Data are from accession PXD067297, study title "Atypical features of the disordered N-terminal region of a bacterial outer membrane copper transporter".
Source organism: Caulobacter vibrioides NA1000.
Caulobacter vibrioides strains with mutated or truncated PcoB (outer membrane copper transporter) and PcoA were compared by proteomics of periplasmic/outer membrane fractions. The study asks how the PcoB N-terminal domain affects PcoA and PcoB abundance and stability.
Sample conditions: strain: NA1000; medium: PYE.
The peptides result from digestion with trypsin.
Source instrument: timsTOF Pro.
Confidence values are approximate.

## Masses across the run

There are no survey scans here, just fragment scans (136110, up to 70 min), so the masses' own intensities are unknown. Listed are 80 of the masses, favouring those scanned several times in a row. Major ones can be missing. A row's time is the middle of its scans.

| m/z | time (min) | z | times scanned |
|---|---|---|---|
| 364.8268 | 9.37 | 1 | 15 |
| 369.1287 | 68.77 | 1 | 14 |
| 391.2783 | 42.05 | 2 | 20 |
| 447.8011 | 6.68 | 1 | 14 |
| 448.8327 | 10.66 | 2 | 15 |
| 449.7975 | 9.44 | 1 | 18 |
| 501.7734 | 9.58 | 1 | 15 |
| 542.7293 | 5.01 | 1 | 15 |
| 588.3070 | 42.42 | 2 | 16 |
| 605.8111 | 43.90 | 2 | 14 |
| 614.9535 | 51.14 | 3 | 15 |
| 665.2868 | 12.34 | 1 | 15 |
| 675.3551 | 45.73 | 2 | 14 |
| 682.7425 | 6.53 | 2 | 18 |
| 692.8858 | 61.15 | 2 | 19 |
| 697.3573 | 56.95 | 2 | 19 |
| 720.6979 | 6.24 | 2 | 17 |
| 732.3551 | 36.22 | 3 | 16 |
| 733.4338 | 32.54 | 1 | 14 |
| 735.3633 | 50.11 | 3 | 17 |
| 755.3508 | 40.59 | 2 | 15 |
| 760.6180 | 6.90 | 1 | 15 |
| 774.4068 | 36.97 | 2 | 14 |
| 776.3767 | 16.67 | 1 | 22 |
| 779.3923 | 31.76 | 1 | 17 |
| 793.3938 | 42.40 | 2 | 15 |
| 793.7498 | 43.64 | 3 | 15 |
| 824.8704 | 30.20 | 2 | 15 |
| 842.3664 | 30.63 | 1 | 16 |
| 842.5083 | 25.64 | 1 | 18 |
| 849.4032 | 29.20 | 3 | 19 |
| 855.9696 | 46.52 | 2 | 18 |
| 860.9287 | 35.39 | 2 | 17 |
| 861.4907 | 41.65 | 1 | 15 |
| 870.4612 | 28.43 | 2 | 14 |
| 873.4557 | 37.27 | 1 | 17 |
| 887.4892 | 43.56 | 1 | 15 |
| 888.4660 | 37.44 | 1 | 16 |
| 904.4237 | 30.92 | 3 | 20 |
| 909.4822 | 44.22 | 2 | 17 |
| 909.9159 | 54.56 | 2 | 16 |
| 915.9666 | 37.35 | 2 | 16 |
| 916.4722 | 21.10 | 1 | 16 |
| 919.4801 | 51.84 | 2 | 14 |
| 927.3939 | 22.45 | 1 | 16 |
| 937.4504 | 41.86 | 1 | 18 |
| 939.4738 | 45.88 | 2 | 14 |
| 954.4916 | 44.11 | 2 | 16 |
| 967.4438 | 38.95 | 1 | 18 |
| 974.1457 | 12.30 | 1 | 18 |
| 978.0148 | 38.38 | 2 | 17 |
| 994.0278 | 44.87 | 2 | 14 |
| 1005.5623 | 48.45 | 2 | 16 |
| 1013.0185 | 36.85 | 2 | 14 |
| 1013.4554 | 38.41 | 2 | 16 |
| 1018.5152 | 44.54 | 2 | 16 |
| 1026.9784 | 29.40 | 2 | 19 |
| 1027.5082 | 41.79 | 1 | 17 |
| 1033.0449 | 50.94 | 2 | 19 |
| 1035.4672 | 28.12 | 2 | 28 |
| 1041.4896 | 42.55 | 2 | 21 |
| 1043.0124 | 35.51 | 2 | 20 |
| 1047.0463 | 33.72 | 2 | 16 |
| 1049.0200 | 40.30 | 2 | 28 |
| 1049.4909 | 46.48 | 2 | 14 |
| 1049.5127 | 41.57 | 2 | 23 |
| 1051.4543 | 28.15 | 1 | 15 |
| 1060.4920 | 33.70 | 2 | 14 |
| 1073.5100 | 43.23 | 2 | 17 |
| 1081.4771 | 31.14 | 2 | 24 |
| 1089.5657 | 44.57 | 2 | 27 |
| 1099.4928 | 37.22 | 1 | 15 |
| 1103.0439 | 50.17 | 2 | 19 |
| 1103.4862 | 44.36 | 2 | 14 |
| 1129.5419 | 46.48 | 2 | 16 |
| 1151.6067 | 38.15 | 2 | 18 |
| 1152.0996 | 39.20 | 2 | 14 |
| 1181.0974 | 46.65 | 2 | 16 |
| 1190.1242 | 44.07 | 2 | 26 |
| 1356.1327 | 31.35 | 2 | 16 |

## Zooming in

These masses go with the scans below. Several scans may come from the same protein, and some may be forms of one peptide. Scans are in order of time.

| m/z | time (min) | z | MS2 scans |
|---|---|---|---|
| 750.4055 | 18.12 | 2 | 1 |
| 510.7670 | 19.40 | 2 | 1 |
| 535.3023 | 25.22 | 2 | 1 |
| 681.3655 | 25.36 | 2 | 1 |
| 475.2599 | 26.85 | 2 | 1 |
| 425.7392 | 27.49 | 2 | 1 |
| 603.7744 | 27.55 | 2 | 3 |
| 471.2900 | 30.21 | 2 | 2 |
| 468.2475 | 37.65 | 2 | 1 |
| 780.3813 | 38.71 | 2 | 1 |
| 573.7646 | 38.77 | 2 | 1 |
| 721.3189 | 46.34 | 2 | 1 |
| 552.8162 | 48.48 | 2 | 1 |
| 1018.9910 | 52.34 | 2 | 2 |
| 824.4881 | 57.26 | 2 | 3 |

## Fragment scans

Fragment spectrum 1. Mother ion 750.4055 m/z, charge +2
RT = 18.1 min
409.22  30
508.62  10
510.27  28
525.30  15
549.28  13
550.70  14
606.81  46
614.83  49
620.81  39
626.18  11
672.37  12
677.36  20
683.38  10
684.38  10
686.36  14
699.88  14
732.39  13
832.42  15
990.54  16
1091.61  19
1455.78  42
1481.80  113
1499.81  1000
Best candidate: TGLHTGHLSAAGHLK - almost certain
Assigned peaks:
ion	m/z
b4	409.22
b5	510.27
b6-H2O	549.28
y12²⁺	614.83
b13²⁺	620.81
b14²⁺	677.36
y7	683.38
y14²⁺	699.88
y10	990.54
y11	1091.61
parent	1499.81

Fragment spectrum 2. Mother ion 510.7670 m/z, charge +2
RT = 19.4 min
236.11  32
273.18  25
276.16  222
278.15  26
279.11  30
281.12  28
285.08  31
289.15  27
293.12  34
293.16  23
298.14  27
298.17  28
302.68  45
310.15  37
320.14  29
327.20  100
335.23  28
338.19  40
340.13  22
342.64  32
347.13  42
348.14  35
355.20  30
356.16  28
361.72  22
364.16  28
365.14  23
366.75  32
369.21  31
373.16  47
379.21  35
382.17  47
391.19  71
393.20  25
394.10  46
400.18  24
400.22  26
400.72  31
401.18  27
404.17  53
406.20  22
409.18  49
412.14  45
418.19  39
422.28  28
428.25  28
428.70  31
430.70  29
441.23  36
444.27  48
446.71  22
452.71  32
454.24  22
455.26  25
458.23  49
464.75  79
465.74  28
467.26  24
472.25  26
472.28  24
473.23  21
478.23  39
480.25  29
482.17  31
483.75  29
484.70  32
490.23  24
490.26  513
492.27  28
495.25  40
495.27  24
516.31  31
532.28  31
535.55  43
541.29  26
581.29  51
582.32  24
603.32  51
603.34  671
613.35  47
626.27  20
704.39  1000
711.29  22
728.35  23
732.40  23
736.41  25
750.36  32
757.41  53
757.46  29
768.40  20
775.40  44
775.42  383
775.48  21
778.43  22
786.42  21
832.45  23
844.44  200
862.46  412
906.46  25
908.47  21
Best candidate: GTSATIVDTR - almost certain
Assigned peaks:
ion	m/z
y2	276.16
y7-H2O²⁺	379.21
y3	391.19
b5-H2O	400.18
b5	418.19
y4-H2O	472.25
y4-NH3	473.23
y4	490.26
y5	603.34
y6	704.39
y7-H2O	757.41
y7	775.42
y8-H2O	844.44
y8	862.46

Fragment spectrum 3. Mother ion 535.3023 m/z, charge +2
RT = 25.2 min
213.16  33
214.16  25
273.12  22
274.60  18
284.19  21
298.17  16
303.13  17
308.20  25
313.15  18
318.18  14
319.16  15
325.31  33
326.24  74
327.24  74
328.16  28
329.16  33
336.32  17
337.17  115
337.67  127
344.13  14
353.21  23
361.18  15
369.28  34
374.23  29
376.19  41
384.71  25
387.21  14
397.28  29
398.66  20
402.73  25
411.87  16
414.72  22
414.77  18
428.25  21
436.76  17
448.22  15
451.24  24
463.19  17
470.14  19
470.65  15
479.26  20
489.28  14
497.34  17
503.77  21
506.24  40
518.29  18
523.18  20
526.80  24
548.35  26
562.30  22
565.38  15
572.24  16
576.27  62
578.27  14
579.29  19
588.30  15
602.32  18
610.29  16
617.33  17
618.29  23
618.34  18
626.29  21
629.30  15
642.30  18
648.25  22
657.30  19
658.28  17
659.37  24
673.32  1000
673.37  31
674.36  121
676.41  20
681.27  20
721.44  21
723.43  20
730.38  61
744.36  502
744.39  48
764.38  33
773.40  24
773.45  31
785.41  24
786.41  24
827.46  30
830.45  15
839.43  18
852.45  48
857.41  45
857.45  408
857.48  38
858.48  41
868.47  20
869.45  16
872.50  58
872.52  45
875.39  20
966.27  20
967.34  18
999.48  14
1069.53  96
Best candidate: LVLAPAEGSGR - almost certain
Assigned peaks:
ion	m/z
b2	213.16
int VLA	284.19
b3	326.24
y7-H2O²⁺	328.16
y7²⁺	337.17
a4	369.28
y4	376.19
b4	397.28
b6	565.38
y6	576.27
y7	673.32
b7-H2O	676.41
y8	744.36
y9-H2O	839.43
y9	857.45

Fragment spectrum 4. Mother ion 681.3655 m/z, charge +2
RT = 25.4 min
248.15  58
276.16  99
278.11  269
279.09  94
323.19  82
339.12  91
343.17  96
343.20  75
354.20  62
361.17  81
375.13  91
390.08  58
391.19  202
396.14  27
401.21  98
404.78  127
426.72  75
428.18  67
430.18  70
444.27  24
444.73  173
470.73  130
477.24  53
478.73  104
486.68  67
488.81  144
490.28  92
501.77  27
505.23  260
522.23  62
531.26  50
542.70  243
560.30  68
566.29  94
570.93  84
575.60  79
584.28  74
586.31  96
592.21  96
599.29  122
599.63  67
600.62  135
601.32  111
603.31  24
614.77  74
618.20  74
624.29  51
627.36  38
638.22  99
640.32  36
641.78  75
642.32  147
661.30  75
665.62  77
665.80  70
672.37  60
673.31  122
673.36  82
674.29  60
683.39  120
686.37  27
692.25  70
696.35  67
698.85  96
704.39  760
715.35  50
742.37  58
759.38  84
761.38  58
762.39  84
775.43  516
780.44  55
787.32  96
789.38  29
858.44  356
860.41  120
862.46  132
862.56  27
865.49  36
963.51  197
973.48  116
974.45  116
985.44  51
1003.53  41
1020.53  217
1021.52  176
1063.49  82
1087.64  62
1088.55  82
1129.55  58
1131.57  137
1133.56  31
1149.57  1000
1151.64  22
Against scan 2, the neutral mass is about 341.20 Da heavier. The peaks in common include that scan's y2, y3, y6, y7 and y8. Shifted by that mass: that scan's b5 to 759.38 (b8 here).
Best candidate: LVEGTSATIVDTR - almost certain
Assigned peaks:
ion	m/z
y2	276.16
int TSAT	361.17
y3	391.19
y10-H2O²⁺	501.77
b7-H2O	640.32
parent-H2O²⁺	672.37
y6	704.39
b8	759.38
y7	775.43
y8	862.46
y9	963.51
y10	1020.53
y11-H2O	1131.57
y11	1149.57

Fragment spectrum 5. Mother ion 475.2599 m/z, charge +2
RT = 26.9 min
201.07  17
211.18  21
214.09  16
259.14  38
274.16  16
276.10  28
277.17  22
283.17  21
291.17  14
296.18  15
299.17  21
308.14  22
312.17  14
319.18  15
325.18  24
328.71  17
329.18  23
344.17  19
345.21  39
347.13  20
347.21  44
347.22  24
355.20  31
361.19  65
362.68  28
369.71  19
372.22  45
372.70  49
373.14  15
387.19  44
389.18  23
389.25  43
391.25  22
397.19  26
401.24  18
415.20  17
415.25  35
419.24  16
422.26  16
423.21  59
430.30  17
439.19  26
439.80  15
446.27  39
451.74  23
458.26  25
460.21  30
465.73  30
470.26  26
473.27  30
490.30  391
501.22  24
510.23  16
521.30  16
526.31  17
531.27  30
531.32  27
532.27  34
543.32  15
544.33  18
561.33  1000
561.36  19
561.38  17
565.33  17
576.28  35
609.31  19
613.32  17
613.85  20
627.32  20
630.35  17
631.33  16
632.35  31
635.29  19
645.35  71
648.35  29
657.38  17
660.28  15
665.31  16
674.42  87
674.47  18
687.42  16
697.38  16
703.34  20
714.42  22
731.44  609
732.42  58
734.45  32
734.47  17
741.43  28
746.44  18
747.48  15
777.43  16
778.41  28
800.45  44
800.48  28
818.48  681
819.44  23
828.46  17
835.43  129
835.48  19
Best candidate: MSGIATLTR - almost certain
Assigned peaks:
ion	m/z
b2-H2O	201.07
y2-NH3	259.14
b3	276.10
y6-H2O²⁺	328.71
int SGIA	329.18
a4	361.19
y3-NH3	372.22
b4	389.18
y3	389.25
y4-NH3	473.27
y4	490.30
y5-H2O	543.32
y5	561.33
y6	674.42
y7-NH3	714.42
y7	731.44
y8-H2O	800.45
y8	818.48

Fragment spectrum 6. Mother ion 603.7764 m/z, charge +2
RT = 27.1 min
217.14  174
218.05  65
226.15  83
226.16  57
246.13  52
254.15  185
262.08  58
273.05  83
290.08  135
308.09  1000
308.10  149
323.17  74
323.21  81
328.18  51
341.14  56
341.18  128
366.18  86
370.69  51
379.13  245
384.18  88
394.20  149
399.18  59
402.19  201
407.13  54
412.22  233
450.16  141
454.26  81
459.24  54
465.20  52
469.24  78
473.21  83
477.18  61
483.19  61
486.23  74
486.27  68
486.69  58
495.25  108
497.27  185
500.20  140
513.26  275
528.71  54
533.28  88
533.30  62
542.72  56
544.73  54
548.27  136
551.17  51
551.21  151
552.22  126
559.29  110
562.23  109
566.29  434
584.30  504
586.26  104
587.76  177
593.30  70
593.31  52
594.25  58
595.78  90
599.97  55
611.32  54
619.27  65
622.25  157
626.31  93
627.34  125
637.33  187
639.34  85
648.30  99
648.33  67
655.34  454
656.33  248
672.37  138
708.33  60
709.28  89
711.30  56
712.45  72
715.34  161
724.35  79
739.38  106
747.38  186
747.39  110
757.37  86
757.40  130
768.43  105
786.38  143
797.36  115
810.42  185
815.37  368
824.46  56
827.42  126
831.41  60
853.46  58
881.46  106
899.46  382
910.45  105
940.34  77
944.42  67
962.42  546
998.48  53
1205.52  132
Best candidate: IMPGVSATAAC[Carbamidomethyl]E - almost certain
Assigned peaks:
ion	m/z
a2	217.14
int PGV	254.15
y2-H2O	290.08
y2	308.09
int PGVS	341.18
y3	379.13
int PGVSA	412.22
y4	450.16
int PGVSAT	513.26
y5	551.21
y6	622.25
y7	709.28
b8-H2O	739.38
b8	757.40
b9-H2O	810.42
b10-H2O	881.46
b10	899.46
y10-H2O	944.42
y10	962.42

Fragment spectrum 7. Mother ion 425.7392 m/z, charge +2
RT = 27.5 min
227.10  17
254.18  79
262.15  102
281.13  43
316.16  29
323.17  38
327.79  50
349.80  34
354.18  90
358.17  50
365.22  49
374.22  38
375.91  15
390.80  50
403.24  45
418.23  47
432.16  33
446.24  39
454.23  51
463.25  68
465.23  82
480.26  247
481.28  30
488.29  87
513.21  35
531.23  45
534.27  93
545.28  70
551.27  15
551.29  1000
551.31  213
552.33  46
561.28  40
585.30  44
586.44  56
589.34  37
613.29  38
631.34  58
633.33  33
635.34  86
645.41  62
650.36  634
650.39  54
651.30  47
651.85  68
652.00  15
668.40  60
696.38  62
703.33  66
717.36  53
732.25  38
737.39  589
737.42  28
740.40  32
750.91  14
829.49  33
Best candidate: LSVAFASR - almost certain
Assigned peaks:
ion	m/z
y2	262.15
y3-NH3	316.16
y4	480.26
y5-NH3	534.27
y5	551.29
b6	589.34
y6-NH3	633.33
y6	650.36
y7	737.39

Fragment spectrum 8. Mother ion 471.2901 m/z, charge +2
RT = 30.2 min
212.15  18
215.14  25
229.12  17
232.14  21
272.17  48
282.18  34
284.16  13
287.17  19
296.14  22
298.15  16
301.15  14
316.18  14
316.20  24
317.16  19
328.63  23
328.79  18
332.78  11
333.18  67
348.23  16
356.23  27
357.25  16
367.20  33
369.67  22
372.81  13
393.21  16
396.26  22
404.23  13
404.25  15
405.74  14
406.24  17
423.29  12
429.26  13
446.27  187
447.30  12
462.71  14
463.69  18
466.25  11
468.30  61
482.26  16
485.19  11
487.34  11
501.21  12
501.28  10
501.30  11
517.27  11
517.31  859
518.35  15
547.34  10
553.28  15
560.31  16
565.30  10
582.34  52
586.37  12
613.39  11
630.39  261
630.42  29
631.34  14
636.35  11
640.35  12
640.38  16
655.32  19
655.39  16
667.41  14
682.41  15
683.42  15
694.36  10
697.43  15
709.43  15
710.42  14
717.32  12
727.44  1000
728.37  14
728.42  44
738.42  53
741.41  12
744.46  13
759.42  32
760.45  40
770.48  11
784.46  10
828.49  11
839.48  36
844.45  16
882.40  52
Best candidate: ITPIALTGR - almost certain
Assigned peaks:
ion	m/z
b2	215.14
y2	232.14
int PIA	282.18
y3	333.18
y8-H2O²⁺	405.74
y8-NH3²⁺	406.24
y4	446.27
y5	517.31
y6	630.39
y7-H2O	709.43
y7-NH3	710.42
y7	727.44
y8	828.49

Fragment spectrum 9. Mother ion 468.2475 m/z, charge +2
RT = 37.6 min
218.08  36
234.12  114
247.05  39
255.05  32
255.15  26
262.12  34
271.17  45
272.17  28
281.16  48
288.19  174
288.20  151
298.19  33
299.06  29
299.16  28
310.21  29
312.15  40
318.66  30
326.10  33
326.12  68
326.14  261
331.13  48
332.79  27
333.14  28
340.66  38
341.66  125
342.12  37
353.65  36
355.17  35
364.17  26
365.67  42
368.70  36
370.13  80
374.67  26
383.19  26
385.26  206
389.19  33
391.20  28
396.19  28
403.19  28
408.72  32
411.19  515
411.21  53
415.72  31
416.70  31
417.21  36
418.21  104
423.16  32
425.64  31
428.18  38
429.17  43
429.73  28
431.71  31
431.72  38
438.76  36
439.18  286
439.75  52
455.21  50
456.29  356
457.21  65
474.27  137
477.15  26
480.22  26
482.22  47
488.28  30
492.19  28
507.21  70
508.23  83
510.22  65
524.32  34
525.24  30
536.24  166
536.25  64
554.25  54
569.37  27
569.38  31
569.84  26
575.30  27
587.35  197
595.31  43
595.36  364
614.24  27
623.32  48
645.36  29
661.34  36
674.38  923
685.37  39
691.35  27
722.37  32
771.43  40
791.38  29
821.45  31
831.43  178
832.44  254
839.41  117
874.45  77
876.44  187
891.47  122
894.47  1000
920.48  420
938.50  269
Best candidate: NFSLADLR - almost certain
Assigned peaks:
ion	m/z
b2	262.12
y2	288.20
y4	474.27
y5	587.35
y6	674.38
y7	821.45

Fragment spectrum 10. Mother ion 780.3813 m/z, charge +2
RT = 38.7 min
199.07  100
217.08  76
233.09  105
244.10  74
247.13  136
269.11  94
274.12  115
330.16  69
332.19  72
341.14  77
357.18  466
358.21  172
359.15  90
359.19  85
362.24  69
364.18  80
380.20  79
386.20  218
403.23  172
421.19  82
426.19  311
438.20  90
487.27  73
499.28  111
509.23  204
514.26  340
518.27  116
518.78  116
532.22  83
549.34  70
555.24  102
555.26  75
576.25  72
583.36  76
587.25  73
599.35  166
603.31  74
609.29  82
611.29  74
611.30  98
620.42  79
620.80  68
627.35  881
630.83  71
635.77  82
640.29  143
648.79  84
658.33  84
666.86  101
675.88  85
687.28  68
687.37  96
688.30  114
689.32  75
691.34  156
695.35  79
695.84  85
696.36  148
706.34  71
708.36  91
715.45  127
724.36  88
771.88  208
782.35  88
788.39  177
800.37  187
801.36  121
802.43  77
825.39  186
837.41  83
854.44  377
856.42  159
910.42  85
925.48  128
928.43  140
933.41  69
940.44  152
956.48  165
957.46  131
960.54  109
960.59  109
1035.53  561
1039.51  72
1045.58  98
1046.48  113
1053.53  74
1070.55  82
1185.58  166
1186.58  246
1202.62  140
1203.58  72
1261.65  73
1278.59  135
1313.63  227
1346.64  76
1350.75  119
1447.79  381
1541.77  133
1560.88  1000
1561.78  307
Best candidate: ASNIQLNDTIDQLD - almost certain
Assigned peaks:
ion	m/z
y2	247.13
y3-H2O	357.18
b5	514.26
a6	599.35
y5	603.31
b6	627.35
b7-NH3	724.36
y7-H2O	801.36
b8	856.42
y8	933.41
b9-NH3	940.44
b9	957.46
y9	1046.48
b10-NH3	1053.53
b10	1070.55
b11	1185.58
b12	1313.63

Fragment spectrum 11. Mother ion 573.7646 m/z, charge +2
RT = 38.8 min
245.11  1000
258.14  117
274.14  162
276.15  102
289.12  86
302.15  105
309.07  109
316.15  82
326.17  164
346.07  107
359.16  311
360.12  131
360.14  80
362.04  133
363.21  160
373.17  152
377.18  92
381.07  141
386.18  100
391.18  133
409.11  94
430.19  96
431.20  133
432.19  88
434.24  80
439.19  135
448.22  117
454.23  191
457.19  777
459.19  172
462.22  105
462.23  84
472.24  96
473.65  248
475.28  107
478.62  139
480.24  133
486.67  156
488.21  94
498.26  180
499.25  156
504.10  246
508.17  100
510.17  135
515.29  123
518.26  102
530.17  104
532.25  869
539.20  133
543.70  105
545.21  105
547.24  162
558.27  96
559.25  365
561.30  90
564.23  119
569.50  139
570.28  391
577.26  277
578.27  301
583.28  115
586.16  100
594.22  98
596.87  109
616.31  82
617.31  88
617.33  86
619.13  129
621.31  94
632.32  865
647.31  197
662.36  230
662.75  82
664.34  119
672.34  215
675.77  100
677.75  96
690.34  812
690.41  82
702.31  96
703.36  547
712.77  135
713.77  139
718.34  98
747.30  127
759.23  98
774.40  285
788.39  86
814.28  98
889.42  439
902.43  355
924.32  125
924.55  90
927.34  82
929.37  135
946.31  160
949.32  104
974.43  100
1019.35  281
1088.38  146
Best candidate: TAADAFLPDPE - almost certain
Assigned peaks:
ion	m/z
y2	245.11
b4	359.16
y3	360.14
b5	430.19
y4	457.19
b6-H2O	559.25
y5	570.28
b6	577.26
b7-H2O	672.34
b7	690.34
y7	788.39
b9	902.43
y9	974.43

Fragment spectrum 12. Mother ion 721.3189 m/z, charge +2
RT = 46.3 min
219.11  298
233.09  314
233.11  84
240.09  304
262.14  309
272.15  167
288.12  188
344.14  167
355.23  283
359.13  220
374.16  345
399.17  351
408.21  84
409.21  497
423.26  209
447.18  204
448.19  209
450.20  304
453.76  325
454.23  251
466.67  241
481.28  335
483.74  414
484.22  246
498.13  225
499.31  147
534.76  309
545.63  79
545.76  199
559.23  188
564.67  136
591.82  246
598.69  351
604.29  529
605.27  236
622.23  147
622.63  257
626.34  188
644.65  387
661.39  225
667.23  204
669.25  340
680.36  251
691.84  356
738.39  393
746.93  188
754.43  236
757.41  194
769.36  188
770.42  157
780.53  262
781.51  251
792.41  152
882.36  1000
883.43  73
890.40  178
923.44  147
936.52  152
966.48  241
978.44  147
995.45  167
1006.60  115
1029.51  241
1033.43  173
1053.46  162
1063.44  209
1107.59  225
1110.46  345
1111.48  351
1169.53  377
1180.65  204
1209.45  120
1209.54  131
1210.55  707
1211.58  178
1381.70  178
Best candidate: TMVDLDGWDFDK - almost certain
Assigned peaks:
ion	m/z
b2	233.09
y2	262.14
y3	409.21
b4	447.18
y10²⁺	605.27
y7	882.36
y8-NH3	978.44
y8	995.45
b9	1033.43
y9	1110.46
y10	1209.54

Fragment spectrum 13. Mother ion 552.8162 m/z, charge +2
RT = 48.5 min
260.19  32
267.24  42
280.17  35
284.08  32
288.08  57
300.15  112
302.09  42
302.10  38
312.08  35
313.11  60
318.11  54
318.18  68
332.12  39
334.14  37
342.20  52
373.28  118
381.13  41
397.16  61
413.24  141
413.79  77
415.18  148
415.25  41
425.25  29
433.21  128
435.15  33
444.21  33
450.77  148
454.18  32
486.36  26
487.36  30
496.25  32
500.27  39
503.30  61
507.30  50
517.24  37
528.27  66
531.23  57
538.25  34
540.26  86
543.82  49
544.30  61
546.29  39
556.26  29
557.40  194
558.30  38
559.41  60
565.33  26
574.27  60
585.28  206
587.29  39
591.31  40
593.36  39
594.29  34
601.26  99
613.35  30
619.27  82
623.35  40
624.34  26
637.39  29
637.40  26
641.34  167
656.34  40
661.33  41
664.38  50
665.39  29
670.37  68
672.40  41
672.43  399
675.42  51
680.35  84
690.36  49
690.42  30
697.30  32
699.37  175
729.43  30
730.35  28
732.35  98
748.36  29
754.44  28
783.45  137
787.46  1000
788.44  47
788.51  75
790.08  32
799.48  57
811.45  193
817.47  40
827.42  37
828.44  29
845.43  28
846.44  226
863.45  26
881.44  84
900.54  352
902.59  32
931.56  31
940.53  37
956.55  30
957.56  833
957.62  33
Best candidate: FGLDDAILIK - almost certain
Assigned peaks:
ion	m/z
y2	260.19
int DAI	300.15
int DDA	302.10
b3	318.18
y3	373.28
int DAIL	413.24
b4	433.21
y8²⁺	450.77
y4	486.36
parent-H2O²⁺	543.82
parent-NH3²⁺	544.30
y5	557.40
b6-H2O	601.26
b6	619.27
y6	672.43
b7	732.35
y7	787.46
b8-H2O	827.42
b8	845.43
y8	900.54
b9-H2O	940.53
y9	957.56

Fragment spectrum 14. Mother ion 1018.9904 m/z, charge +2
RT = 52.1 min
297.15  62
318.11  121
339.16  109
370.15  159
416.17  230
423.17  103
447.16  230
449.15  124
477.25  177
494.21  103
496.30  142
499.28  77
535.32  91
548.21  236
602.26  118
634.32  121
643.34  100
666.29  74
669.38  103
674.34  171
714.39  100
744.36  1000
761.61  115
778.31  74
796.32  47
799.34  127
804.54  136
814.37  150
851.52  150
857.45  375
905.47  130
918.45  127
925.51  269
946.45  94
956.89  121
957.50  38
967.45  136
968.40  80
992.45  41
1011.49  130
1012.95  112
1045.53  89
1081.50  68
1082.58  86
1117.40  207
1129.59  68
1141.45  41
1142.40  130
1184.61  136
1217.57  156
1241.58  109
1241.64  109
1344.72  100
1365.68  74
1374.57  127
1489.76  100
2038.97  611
Best candidate: MADMVFTGDLVLAPSEGAGR - about even; MADMVFTGDLVLAPAEGSGR - about even
Another sequence also explains some of the peaks.
Assigned peaks, taking the likeliest candidate:
ion	m/z
b3	318.11
b4	449.15
b5	548.21
y8	744.36
b7-H2O	778.31
b7	796.32
y9	857.45
b9	968.40
y12	1184.61
y13	1241.64
y15	1489.76

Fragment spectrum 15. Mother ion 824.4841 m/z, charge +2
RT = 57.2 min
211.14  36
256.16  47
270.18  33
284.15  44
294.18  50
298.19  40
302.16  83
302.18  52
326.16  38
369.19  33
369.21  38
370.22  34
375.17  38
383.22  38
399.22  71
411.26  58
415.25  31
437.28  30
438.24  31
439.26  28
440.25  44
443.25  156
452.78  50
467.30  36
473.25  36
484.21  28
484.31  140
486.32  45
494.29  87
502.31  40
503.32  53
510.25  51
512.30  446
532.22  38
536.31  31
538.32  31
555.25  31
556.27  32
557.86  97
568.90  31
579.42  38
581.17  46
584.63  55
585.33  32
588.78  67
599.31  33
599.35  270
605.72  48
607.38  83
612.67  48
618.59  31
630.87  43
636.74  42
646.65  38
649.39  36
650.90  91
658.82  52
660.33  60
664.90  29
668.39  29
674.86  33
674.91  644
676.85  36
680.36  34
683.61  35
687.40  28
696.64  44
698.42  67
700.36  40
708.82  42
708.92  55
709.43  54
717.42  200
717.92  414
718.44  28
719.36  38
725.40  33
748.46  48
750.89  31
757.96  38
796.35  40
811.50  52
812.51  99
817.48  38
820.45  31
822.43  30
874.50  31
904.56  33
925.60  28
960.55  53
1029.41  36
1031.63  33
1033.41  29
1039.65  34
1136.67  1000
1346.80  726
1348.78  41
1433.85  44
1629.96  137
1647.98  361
Best candidate: TLSPLPDLLVRPIVD - almost certain
Assigned peaks:
ion	m/z
b4	399.22
int LSPL	411.26
int LPDL	439.26
y4	443.25
a5	484.31
b5-H2O	494.29
b5	512.30
int PLPDL	536.31
int PDLLV	538.32
y5	599.35
int PLPDLL	649.39
y12-H2O²⁺	664.90
y6	698.42
y13-NH3²⁺	708.92
y13²⁺	717.42
b14²⁺	757.96
y7	811.50
b10-H2O	1031.63
y10	1136.67
y12	1346.80
y13	1433.85

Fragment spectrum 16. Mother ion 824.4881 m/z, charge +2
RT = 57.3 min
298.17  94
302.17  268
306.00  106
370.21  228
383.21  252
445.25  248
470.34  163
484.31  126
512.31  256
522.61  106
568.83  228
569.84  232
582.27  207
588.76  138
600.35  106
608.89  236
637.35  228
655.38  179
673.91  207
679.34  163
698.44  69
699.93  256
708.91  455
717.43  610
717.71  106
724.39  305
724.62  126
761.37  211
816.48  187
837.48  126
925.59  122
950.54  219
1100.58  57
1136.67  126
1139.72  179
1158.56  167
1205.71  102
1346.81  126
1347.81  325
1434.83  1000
The same precursor as scan 15 and at about the same time. Shared peaks include that scan's b5, y10, y12 and y13²⁺.
Best candidate: TLSPLPDLLVRPIVD - almost certain
Assigned peaks:
ion	m/z
b3	302.17
b5	512.31
y10²⁺	568.83
y12²⁺	673.91
b13-NH3²⁺	699.93
y13-NH3²⁺	708.91
y13²⁺	717.43
b7	724.39
b8	837.48
b9	950.54
y10	1136.67
b11	1205.71
y12	1346.81

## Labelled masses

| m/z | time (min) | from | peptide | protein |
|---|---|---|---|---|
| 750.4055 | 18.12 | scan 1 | TGLHTGHLSAAGHLK | Zn-dependent hydrolase, glyoxalase II family (A0A0H3C6Y7) |
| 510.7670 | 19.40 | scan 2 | GTSATIVDTR | Probable nicotinate-nucleotide pyrophosphorylase [carboxylating] (A0A0H3CB69) |
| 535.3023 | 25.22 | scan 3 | LVLAPAEGSGR | Zn-dependent hydrolase, glyoxalase II family (A0A0H3C6Y7) |
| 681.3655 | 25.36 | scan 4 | LVEGTSATIVDTR | Probable nicotinate-nucleotide pyrophosphorylase [carboxylating] (A0A0H3CB69) |
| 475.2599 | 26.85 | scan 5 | MSGIATLTR | Probable nicotinate-nucleotide pyrophosphorylase [carboxylating] (A0A0H3CB69) |
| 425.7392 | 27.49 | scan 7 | LSVAFASR | Probable nicotinate-nucleotide pyrophosphorylase [carboxylating] (A0A0H3CB69) |
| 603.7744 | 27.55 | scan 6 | IMPGVSATAAC[Carbamidomethyl]E | Zn-dependent hydrolase, glyoxalase II family (A0A0H3C6Y7) |
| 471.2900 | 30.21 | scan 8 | ITPIALTGR | Zn-dependent hydrolase, glyoxalase II family (A0A0H3C6Y7) |
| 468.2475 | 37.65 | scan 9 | NFSLADLR | Probable nicotinate-nucleotide pyrophosphorylase [carboxylating] (A0A0H3CB69) |
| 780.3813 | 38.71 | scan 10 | ASNIQLNDTIDQLD | Zn-dependent hydrolase, glyoxalase II family (A0A0H3C6Y7) |
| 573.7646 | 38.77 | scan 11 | TAADAFLPDPE | Zn-dependent hydrolase, glyoxalase II family (A0A0H3C6Y7) |
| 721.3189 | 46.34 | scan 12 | TMVDLDGWDFDK | Zn-dependent hydrolase, glyoxalase II family (A0A0H3C6Y7) |
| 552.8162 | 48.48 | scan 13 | FGLDDAILIK | Probable nicotinate-nucleotide pyrophosphorylase [carboxylating] (A0A0H3CB69) |
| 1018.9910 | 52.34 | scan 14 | MADMVFTGDLVLAPSEGAGR (only a guess) | - |
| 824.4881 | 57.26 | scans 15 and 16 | TLSPLPDLLVRPIVD | Probable nicotinate-nucleotide pyrophosphorylase [carboxylating] (A0A0H3CB69) |

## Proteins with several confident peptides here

- Scans 1, 3, 6, 8, 10, 11 and 12: 7 peptides of Zn-dependent hydrolase, glyoxalase II family (CCNA_00483, A0A0H3C6Y7). These scans cover residues 70-84, 111-122, 137-145, 163-173, 200-211, 219-232 and 238-248 of its 281 residues.
- Scans 2, 4, 5, 7, 9, 13, 15 and 16: 7 peptides of Probable nicotinate-nucleotide pyrophosphorylase [carboxylating] (CCNA_03009, A0A0H3CB69). These scans cover residues 2-16, 41-48, 112-120, 125-137, 161-170 and 222-229 of its 282 residues.